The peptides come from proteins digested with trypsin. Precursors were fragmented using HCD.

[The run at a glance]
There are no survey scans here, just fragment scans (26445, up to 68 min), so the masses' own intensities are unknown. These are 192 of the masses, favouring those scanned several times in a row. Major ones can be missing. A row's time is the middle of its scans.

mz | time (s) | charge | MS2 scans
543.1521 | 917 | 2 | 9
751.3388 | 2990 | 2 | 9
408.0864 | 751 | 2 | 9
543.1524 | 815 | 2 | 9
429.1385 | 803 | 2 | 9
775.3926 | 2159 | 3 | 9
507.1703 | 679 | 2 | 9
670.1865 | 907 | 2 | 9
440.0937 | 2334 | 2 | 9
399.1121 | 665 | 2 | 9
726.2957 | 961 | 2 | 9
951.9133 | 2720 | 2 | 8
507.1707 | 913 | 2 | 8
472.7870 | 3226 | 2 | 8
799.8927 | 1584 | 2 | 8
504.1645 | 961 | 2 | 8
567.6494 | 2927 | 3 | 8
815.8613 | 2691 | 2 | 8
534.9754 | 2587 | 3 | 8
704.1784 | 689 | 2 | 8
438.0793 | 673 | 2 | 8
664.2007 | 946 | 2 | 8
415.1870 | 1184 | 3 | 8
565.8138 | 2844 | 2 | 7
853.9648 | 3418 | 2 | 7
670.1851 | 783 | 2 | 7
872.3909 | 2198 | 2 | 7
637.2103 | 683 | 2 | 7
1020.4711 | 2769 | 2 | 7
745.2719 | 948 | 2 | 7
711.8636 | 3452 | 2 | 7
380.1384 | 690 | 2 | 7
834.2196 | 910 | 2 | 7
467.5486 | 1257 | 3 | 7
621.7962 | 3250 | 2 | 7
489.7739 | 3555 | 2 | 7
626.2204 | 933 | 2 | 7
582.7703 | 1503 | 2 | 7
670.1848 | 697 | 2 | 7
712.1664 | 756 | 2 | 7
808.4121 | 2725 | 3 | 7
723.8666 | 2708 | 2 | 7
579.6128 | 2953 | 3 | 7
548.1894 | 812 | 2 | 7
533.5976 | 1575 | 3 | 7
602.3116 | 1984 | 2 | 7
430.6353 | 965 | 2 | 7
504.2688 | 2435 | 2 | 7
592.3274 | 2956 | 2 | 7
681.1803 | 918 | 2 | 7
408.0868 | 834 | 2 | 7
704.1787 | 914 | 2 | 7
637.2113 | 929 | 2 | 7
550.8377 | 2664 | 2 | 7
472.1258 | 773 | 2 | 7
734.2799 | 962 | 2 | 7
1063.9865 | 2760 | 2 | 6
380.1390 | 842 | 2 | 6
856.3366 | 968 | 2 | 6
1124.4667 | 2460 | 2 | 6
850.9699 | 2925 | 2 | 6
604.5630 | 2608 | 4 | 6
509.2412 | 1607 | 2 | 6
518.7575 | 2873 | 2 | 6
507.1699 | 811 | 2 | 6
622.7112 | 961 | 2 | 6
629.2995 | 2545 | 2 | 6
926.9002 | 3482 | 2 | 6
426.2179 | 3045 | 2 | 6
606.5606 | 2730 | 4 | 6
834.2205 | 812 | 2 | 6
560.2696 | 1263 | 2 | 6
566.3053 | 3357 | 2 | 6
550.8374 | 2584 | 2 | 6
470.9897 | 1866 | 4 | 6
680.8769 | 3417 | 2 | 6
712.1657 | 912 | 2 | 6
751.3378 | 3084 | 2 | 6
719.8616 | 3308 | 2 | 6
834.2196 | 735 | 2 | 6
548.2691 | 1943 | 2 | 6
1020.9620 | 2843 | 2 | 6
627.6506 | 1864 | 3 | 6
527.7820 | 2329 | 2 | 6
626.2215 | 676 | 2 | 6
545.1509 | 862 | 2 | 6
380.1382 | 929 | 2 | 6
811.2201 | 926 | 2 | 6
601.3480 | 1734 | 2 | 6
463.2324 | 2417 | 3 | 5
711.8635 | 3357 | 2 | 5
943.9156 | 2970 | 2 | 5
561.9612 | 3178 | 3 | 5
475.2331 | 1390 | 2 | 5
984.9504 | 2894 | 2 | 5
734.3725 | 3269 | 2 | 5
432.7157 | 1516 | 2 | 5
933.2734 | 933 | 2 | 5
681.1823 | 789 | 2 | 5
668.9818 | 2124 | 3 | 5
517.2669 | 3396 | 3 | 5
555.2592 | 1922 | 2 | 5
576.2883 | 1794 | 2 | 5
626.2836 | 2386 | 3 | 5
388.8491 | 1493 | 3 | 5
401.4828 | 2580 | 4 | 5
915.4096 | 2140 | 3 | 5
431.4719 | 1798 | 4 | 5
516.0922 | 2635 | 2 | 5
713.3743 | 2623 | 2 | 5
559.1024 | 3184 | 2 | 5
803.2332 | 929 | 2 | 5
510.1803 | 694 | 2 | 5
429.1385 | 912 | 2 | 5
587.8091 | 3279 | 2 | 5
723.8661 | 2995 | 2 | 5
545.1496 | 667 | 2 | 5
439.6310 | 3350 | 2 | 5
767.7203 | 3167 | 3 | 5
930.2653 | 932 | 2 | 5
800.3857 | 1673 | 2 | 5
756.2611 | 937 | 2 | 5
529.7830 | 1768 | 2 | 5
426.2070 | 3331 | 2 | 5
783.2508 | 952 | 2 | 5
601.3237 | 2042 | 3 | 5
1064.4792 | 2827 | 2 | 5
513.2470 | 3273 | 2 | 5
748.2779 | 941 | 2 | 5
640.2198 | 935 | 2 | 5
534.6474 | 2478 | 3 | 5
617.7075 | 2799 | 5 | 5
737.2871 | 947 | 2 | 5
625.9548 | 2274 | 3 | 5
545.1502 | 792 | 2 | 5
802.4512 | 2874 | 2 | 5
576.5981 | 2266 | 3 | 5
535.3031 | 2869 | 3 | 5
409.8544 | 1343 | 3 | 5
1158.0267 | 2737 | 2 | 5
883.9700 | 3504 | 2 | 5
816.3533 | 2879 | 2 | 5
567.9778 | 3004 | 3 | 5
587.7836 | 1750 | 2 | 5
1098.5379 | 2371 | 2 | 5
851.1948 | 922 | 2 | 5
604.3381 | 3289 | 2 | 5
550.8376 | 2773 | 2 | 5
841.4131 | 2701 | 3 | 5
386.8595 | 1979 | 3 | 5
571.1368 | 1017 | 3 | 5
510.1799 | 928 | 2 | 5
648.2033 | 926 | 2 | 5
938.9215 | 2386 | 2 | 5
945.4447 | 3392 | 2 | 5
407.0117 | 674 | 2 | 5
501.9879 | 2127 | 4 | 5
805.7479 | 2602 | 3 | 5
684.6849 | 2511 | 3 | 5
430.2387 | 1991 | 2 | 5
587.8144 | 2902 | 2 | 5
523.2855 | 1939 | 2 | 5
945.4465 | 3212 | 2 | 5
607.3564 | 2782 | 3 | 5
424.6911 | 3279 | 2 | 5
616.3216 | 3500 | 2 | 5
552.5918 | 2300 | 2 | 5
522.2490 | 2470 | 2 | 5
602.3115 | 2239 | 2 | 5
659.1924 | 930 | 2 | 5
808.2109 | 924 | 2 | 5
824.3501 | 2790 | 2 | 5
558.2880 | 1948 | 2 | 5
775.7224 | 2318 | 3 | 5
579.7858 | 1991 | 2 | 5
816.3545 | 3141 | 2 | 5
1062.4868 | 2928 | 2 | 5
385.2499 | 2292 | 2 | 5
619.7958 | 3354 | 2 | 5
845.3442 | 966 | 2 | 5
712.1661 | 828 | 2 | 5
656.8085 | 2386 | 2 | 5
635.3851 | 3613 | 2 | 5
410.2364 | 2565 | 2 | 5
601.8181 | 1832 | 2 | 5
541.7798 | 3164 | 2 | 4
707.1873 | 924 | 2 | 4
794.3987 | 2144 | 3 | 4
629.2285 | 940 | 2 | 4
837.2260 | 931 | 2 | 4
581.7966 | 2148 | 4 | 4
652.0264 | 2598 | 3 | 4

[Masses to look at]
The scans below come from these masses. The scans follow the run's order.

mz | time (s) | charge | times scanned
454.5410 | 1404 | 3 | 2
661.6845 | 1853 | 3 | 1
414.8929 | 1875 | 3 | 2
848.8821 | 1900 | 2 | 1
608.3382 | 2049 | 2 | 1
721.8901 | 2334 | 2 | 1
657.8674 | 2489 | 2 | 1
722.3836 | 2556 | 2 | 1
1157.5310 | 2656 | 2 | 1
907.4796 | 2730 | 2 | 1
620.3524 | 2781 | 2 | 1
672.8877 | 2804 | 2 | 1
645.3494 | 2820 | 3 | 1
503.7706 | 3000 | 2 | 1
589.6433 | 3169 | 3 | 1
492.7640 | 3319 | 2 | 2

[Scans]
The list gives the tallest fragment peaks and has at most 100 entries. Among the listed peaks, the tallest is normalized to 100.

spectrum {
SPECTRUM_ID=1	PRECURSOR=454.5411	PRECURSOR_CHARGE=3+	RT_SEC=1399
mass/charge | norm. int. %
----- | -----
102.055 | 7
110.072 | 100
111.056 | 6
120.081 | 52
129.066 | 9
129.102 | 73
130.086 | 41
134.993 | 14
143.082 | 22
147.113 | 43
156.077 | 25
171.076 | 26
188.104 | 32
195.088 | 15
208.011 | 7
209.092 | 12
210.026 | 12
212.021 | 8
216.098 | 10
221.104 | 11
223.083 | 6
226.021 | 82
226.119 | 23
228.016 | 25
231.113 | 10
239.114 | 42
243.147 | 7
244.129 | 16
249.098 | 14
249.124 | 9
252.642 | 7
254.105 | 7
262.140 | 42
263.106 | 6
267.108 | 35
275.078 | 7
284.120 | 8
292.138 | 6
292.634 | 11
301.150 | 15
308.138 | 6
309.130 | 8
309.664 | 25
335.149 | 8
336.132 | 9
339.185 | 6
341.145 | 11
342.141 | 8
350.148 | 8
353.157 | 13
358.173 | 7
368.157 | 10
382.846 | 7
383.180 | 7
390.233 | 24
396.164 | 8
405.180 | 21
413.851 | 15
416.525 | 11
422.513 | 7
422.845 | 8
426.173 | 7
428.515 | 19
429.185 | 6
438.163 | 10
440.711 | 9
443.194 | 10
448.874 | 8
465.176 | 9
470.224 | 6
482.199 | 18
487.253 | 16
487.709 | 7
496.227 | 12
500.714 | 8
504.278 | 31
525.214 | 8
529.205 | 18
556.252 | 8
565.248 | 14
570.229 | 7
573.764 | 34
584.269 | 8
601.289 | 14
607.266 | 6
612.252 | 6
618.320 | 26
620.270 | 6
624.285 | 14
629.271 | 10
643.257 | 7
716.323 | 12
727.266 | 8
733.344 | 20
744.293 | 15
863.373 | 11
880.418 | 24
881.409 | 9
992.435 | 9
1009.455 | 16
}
Peak labels: 102.055 (immonium E), 110.072 (immonium H), 120.081 (immonium F), 129.102 (y1-18), 130.086 (y1-17), 147.113 (y1), 188.104 (a2), 216.098 (b2), 221.104 (internal-TH-18), 239.114 (internal-TH), 243.147 (internal-NK), 244.129 (y2-18), 249.098 (internal-HE-18), 252.642 (y4^2+), 262.140 (y2), 267.108 (internal-HE), 301.150 (y5-17^2+), 309.664 (y5^2+), 335.149 (b3-18), 336.132 (b3-17), 350.148 (internal-THE-18), 353.157 (b3), 358.173 (y6-18^2+), 368.157 (internal-THE), 382.846 (y9^3+), 383.180 (y9^3+ M+1), 390.233 (y3), 416.525 (y10^3+), 440.711 (y7^2+), 465.176 (b4-17), 482.199 (b4), 487.253 (y4-17), 496.227 (y8-18^2+), 504.278 (y4), 529.205 (internal-HEFD), 565.248 (y9-17^2+), 573.764 (y9^2+), 601.289 (y5-17), 618.320 (y5), 624.285 (y10^2+), 629.271 (b5), 716.323 (y6-17), 727.266 (b6-17), 733.344 (y6), 744.293 (b6), 880.418 (y7), 992.435 (y8-17), 1009.455 (y8)
Possible sequences:
* NTHEFDNNKDK [99%]

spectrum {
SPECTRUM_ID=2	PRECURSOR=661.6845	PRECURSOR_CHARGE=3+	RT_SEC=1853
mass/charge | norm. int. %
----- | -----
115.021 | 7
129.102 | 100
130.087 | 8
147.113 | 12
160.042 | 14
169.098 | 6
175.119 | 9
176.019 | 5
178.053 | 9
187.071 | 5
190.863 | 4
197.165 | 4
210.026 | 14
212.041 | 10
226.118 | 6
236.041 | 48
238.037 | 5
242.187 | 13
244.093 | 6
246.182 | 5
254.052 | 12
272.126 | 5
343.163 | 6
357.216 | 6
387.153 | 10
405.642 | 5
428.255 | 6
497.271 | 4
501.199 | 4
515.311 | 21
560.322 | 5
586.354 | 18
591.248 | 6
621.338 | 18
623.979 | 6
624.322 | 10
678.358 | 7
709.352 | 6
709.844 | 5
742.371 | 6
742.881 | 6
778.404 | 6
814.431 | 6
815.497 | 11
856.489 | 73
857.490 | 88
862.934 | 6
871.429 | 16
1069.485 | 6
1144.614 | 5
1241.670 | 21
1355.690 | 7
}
Peak labels: 129.102 (y1-18), 130.087 (y1-17), 147.113 (y1), 242.187 (b2), 246.182 (y2), 357.216 (b3), 387.153 (internal-DAAE), 428.255 (b4), 515.311 (y5), 586.354 (y6), 621.338 (y12^2+), 678.358 (y13^2+), 742.371 (b7), 742.881 (y14^2+), 778.404 (y15^2+), 815.497 (y8), 862.934 (y17-17^2+), 871.429 (y17^2+), 1069.485 (b10), 1144.614 (y11), 1241.670 (y12), 1355.690 (y13)
Possible sequences:
* LKDAAENPDDVTKAPTAVK [99%]

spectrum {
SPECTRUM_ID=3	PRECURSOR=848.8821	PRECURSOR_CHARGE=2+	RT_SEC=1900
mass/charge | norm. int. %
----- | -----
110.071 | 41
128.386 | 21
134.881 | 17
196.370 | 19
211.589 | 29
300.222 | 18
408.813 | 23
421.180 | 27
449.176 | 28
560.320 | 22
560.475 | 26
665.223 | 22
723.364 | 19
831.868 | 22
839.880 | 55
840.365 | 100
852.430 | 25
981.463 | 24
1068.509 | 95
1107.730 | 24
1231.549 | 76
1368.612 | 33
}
Peak labels: 110.071 (immonium H), 449.176 (b4-17), 560.320 (y5), 723.364 (y6), 839.880 (precursor-18^2+), 840.365 (precursor-17^2+), 852.430 (y7), 981.463 (y8), 1068.509 (y9), 1231.549 (y10), 1368.612 (y11)
Possible sequences:
* QAEHYSEEYSAINR [99%]

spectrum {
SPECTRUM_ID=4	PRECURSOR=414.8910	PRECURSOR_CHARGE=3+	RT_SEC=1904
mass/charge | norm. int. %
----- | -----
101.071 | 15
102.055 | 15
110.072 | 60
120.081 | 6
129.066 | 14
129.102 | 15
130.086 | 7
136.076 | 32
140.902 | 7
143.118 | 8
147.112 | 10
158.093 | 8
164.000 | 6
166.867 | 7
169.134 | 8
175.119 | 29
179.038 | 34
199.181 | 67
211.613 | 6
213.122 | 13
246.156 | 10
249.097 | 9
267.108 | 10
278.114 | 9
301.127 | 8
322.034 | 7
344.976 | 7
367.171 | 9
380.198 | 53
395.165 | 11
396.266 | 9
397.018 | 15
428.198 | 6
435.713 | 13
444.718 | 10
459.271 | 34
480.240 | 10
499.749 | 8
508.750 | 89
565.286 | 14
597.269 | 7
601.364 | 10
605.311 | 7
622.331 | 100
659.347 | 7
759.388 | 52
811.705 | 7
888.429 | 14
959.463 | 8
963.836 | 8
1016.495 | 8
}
Peak labels: 101.071 (internal-GA-28), 102.055 (immonium E), 110.072 (immonium H), 129.066 (internal-GA), 136.076 (immonium Y), 158.093 (y1-17), 175.119 (y1), 199.181 (a2), 246.156 (y2), 249.097 (internal-EH-18), 267.108 (internal-EH), 278.114 (internal-YN), 301.127 (internal-HY), 380.198 (y6^2+), 395.165 (internal-GAEH), 435.713 (y7-18^2+), 444.718 (y7^2+), 459.271 (y4), 480.240 (y8^2+), 499.749 (y9-18^2+), 508.750 (y9^2+), 565.286 (y10^2+), 605.311 (y5-17), 622.331 (y5), 759.388 (y6), 888.429 (y7), 959.463 (y8), 1016.495 (y9)
Possible sequences:
* IIGAEHYNVAR [99%]

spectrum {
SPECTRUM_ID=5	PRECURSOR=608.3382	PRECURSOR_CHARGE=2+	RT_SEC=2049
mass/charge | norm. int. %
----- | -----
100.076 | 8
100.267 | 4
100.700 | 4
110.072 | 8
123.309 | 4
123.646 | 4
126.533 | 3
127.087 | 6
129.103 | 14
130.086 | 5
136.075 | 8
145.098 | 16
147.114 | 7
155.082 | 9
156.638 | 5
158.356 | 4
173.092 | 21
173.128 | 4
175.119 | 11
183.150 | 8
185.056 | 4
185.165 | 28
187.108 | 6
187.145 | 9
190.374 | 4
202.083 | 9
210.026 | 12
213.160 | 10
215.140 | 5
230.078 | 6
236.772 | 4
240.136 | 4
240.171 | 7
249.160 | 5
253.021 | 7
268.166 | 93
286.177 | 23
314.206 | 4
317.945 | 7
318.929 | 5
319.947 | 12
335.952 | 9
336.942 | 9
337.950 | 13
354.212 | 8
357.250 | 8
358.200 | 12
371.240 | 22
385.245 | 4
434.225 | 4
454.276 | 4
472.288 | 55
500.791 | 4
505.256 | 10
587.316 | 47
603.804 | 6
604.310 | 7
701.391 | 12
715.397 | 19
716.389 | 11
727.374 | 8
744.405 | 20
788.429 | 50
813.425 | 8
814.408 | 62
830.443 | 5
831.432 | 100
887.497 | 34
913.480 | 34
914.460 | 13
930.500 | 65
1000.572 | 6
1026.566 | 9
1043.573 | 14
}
Peak labels: 145.098 (a2), 155.082 (b2-18), 173.092 (b2), 175.119 (y1), 185.165 (internal-IV-28), 187.108 (internal-VS), 187.145 (internal-TI-28), 213.160 (internal-IV), 215.140 (internal-TI), 268.166 (b3-18), 286.177 (b3), 314.206 (internal-TIV), 354.212 (y3-17), 357.250 (a4), 371.240 (y3), 385.245 (b4), 454.276 (y4-18), 472.288 (y4), 587.316 (y5), 744.405 (y6), 813.425 (y7-18), 814.408 (y7-17), 831.432 (y7), 913.480 (y8-17), 930.500 (y8), 1026.566 (y9-17), 1043.573 (y9)
Possible sequences:
* ATIVSR(+0.98)DTPVR [90%]

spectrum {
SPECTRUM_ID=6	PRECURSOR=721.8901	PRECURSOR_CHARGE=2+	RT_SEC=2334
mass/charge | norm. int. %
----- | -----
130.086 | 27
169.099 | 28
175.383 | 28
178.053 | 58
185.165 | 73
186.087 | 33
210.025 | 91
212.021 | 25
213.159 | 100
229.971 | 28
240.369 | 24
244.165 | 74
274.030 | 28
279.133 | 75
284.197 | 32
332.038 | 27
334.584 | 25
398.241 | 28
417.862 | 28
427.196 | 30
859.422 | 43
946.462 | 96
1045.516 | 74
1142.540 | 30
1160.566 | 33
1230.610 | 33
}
Peak labels: 130.086 (y1-17), 185.165 (a2), 186.087 (internal-AN), 213.159 (b2), 244.165 (y2), 284.197 (b3), 398.241 (b4), 946.462 (y8), 1142.540 (y10-17), 1230.610 (y11)
Possible sequences:
* VLANVSC(+57.02)EVVQPK [99%]

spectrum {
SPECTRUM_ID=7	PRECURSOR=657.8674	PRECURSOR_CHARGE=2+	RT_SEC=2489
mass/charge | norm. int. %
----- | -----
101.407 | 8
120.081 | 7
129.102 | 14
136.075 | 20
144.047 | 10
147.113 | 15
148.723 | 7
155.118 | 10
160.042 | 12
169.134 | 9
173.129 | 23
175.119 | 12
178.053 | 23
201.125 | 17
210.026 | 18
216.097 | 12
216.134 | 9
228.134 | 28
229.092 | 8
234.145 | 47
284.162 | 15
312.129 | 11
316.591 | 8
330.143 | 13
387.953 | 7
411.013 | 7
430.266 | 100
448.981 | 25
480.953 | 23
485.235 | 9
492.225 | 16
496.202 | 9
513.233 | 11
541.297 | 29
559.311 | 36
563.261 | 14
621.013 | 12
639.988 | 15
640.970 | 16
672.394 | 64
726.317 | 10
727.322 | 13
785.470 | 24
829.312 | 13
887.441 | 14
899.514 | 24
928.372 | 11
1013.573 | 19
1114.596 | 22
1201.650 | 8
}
Peak labels: 129.102 (y1-18), 147.113 (y1), 173.129 (a2), 201.125 (b2), 216.097 (internal-TN), 216.134 (y2-18), 228.134 (internal-NL), 229.092 (internal-NN), 234.145 (y2), 284.162 (b3-18), 312.129 (internal-TNN-18), 330.143 (internal-TNN), 430.266 (y4), 513.233 (b5-17), 541.297 (y5-18), 559.311 (y5), 672.394 (y6), 785.470 (y7), 899.514 (y8), 1013.573 (y9), 1114.596 (y10), 1201.650 (y11)
Possible sequences:
* LSTNNLIEPVSK [99%]

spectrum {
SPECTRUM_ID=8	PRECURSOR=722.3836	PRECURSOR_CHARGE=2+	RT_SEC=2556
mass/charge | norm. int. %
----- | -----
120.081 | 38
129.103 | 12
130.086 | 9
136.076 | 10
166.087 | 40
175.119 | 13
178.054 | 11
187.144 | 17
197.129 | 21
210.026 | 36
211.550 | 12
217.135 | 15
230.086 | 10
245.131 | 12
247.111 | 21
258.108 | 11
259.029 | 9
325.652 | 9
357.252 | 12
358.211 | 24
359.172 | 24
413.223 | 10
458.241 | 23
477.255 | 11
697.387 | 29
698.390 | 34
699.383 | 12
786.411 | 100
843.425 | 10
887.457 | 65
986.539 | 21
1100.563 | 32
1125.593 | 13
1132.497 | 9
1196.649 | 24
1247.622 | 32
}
Peak labels: 120.081 (immonium F), 175.119 (y1), 197.129 (b2), 217.135 (internal-PF-28), 245.131 (internal-PF), 258.108 (internal-EQ), 359.172 (internal-PFN), 458.241 (b4), 786.411 (y7), 887.457 (y8), 986.539 (y9), 1100.563 (y10)
Possible sequences:
* VPFNVTPGSEQIR [99%]

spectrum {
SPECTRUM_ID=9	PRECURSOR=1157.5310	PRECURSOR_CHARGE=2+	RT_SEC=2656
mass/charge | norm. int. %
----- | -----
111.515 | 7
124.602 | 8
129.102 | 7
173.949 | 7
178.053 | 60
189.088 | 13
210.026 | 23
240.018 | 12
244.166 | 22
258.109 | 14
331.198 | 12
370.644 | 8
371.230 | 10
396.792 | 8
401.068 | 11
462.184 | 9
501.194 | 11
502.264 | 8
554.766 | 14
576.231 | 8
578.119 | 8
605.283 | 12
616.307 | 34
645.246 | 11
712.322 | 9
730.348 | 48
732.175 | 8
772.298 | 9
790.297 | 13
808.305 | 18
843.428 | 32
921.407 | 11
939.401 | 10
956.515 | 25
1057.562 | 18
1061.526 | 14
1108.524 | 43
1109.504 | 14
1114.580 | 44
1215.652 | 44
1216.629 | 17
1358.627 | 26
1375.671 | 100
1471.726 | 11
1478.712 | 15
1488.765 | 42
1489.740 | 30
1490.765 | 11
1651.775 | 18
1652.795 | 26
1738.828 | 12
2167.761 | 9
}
Peak labels: 129.102 (y1-18), 189.088 (b2), 244.166 (y2), 258.109 (b3-18), 331.198 (y3), 462.184 (b5), 501.194 (b6-18), 502.264 (y5), 576.231 (b7), 616.307 (y6), 645.246 (b8-18), 730.348 (y7), 808.305 (b9-18), 843.428 (y8), 921.407 (b10-18), 939.401 (b10), 956.515 (y9), 1057.562 (y10), 1114.580 (y11), 1215.652 (y12), 1358.627 (y13-17), 1375.671 (y13), 1471.726 (y14-17), 1488.765 (y14), 1738.828 (y16)
Possible sequences:
* TSSADGGSYIC(+57.02)TGTLLNNGNSPK [99%]

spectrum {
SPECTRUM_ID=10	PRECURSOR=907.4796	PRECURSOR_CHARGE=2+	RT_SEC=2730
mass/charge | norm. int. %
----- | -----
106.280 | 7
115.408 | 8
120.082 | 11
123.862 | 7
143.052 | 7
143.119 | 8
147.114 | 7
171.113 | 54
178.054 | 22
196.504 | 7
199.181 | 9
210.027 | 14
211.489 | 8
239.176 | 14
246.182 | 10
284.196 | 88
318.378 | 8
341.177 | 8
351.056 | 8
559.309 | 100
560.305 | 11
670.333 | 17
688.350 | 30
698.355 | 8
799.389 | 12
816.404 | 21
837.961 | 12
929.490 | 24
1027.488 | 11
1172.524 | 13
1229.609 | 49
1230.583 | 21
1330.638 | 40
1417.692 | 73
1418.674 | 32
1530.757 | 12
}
Peak labels: 143.119 (a2), 147.114 (y1), 171.113 (b2), 246.182 (y2), 284.196 (b3), 559.309 (y5), 670.333 (y6-18), 688.350 (y6), 799.389 (y7-17), 816.404 (y7), 929.490 (y8), 1229.609 (y11), 1330.638 (y12), 1417.692 (y13), 1530.757 (y14)
Possible sequences:
* VALLSTGNELQEPSEVK [99%]

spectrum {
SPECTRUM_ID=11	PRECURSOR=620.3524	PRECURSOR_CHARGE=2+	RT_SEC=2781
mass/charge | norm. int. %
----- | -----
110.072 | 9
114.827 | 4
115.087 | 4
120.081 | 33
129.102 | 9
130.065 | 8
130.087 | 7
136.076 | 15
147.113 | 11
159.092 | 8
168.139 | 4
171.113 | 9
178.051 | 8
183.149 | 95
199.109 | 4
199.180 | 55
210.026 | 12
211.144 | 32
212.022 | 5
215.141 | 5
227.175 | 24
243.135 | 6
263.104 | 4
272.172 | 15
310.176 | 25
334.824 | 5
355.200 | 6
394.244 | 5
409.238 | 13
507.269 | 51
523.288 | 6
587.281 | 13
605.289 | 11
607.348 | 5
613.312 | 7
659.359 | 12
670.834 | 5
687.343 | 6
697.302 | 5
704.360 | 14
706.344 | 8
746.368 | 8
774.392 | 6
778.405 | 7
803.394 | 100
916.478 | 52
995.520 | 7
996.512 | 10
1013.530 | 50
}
Peak labels: 129.102 (y1-18), 130.087 (y1-17), 136.076 (immonium Y), 147.113 (y1), 171.113 (internal-LG), 183.149 (internal-LP-28), 199.180 (a2), 211.144 (internal-LP), 227.175 (b2), 310.176 (y2), 355.200 (internal-PLGS), 507.269 (y9^2+), 605.289 (internal-PLGSSY), 746.368 (y6), 803.394 (y7), 916.478 (y8), 995.520 (y9-18), 996.512 (y9-17), 1013.530 (y9)
Possible sequences:
* ILPLGSSYVYK [99%]

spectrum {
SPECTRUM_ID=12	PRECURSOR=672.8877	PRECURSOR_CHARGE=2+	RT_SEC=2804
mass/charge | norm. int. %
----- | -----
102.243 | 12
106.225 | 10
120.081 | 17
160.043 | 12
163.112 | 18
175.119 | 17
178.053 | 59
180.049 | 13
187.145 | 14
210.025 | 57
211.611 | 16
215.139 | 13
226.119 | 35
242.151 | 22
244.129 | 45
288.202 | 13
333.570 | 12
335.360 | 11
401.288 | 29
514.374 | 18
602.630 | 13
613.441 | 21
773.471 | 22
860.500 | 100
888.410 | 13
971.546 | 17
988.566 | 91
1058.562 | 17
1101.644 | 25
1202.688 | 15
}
Peak labels: 175.119 (y1), 187.145 (internal-TL-28), 215.139 (internal-TL), 226.119 (b3-18), 242.151 (internal-LQ), 244.129 (b3), 288.202 (y2), 401.288 (y3), 514.374 (y4), 613.441 (y5), 773.471 (y6), 860.500 (y7), 971.546 (y8-17), 988.566 (y8), 1101.644 (y9), 1202.688 (y10)
Possible sequences:
* AATLQSC(+57.02)VIIIR [99%]

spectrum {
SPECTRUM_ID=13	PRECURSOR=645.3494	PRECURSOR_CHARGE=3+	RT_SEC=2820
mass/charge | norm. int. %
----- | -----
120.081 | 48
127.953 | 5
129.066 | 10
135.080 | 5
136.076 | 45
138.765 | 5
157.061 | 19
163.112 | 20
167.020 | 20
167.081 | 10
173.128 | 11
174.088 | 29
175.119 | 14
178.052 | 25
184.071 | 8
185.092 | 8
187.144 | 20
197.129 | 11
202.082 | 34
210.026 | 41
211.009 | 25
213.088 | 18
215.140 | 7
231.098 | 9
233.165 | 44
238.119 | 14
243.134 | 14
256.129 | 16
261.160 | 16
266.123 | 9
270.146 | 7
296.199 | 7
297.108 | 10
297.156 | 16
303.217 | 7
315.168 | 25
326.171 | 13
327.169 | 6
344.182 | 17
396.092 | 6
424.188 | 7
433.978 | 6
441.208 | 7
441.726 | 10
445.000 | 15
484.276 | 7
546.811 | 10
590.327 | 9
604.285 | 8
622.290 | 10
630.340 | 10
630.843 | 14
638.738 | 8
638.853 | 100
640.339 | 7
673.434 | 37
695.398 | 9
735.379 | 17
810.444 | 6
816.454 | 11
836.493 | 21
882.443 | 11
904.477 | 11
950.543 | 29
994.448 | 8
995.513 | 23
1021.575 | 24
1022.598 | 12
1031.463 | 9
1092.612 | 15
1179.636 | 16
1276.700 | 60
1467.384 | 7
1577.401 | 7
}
Peak labels: 136.076 (immonium Y), 167.081 (internal-PS-18), 174.088 (a2), 175.119 (y1), 184.071 (b2-18), 185.092 (internal-PS), 187.144 (internal-TL-28), 197.129 (internal-TL-18), 202.082 (b2), 213.088 (internal-ET-18), 215.140 (internal-TL), 231.098 (internal-ET), 238.119 (internal-PSA-18), 243.134 (internal-LE), 256.129 (internal-PSA), 297.156 (b3-18), 303.217 (y2), 315.168 (b3), 326.171 (internal-LET-18), 327.169 (internal-PSAA), 344.182 (internal-LET), 441.208 (internal-PSAAN), 546.811 (y10^2+), 590.327 (y11^2+), 630.340 (y12-17^2+), 630.843 (y12-17^2+ M+1), 638.853 (y12^2+), 640.339 (b6-18), 673.434 (y6), 695.398 (y13^2+), 810.444 (y15^2+), 836.493 (y7), 950.543 (y8), 1021.575 (y9), 1092.612 (y10), 1179.636 (y11), 1276.700 (y12)
Possible sequences:
* NSLETLPSAANYGSLLKR [99%]

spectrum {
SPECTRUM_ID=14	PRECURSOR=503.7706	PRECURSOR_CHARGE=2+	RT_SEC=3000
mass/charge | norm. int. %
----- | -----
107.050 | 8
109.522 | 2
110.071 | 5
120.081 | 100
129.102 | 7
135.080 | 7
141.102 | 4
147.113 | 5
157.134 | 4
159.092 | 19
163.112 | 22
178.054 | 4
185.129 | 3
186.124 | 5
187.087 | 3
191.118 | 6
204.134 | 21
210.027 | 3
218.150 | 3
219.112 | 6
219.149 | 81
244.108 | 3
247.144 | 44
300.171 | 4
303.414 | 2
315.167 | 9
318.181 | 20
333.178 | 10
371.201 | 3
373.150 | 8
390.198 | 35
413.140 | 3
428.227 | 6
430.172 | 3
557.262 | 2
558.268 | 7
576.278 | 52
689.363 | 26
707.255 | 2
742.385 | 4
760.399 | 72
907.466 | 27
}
Peak labels: 120.081 (immonium F), 129.102 (y1-18), 147.113 (y1), 157.134 (internal-AL-28), 159.092 (immonium W), 185.129 (internal-AL), 186.124 (y2-18), 187.087 (y4-17^2+), 191.118 (internal-FA-28), 204.134 (y2), 219.112 (internal-FA), 219.149 (a2), 244.108 (internal-WG), 247.144 (b2), 300.171 (b3-18), 315.167 (y3-18), 318.181 (b3), 333.178 (y3), 373.150 (internal-WGE), 390.198 (y4), 428.227 (internal-ALWG), 430.172 (internal-WGEG), 558.268 (y5-18), 576.278 (y5), 689.363 (y6), 742.385 (y7-18), 760.399 (y7), 907.466 (y8)
Possible sequences:
* VFALWGEGK [99%]

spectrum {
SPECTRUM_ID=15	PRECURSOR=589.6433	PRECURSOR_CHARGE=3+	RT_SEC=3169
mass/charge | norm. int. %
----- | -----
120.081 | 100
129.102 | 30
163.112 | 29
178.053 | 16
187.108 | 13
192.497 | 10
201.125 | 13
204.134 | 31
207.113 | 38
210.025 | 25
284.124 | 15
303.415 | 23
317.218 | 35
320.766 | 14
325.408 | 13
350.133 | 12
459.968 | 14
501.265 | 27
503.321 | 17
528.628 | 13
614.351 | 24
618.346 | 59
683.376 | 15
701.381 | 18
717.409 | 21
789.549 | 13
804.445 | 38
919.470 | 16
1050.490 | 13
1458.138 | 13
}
Peak labels: 120.081 (immonium F), 129.102 (y1-18), 187.108 (y2-17), 204.134 (y2), 317.218 (y3), 350.133 (internal-SFD), 501.265 (b5), 503.321 (y5), 614.351 (b6), 618.346 (y6), 683.376 (b7-18), 701.381 (b7), 717.409 (y7), 804.445 (y8), 919.470 (y9)
Possible sequences:
* SKGDLISFDSVDSVLGK [99%]

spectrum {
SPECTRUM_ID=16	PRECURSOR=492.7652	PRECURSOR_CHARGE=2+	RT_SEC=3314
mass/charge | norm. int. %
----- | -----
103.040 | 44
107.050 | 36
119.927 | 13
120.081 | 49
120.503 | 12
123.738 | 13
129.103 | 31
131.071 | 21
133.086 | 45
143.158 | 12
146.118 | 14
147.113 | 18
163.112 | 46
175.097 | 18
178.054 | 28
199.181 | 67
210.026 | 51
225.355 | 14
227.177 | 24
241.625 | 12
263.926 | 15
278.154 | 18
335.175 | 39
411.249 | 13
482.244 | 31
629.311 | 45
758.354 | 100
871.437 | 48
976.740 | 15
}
Peak labels: 120.081 (immonium F), 129.103 (y1-18), 147.113 (y1), 199.181 (a2), 227.177 (b2), 241.625 (y4^2+), 278.154 (y2), 335.175 (y3), 482.244 (y4), 629.311 (y5), 758.354 (y6), 871.437 (y7)
Possible sequences:
* ILEFFGMK [99%]

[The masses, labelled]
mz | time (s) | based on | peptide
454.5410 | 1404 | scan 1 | NTHEFDNNKDK
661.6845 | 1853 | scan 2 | LKDAAENPDDVTKAPTAVK
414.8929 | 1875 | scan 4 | IIGAEHYNVAR
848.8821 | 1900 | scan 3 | QAEHYSEEYSAINR
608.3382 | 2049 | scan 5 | ATIVSR(+0.98)DTPVR
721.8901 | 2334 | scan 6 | VLANVSC(+57.02)EVVQPK
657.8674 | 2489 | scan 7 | LSTNNLIEPVSK
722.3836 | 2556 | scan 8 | VPFNVTPGSEQIR
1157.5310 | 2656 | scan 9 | TSSADGGSYIC(+57.02)TGTLLNNGNSPK
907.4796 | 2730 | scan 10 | VALLSTGNELQEPSEVK
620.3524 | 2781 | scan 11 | ILPLGSSYVYK
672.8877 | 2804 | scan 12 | AATLQSC(+57.02)VIIIR
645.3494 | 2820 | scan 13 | NSLETLPSAANYGSLLKR
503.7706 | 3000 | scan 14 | VFALWGEGK
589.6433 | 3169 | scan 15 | SKGDLISFDSVDSVLGK
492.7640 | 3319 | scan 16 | ILEFFGMK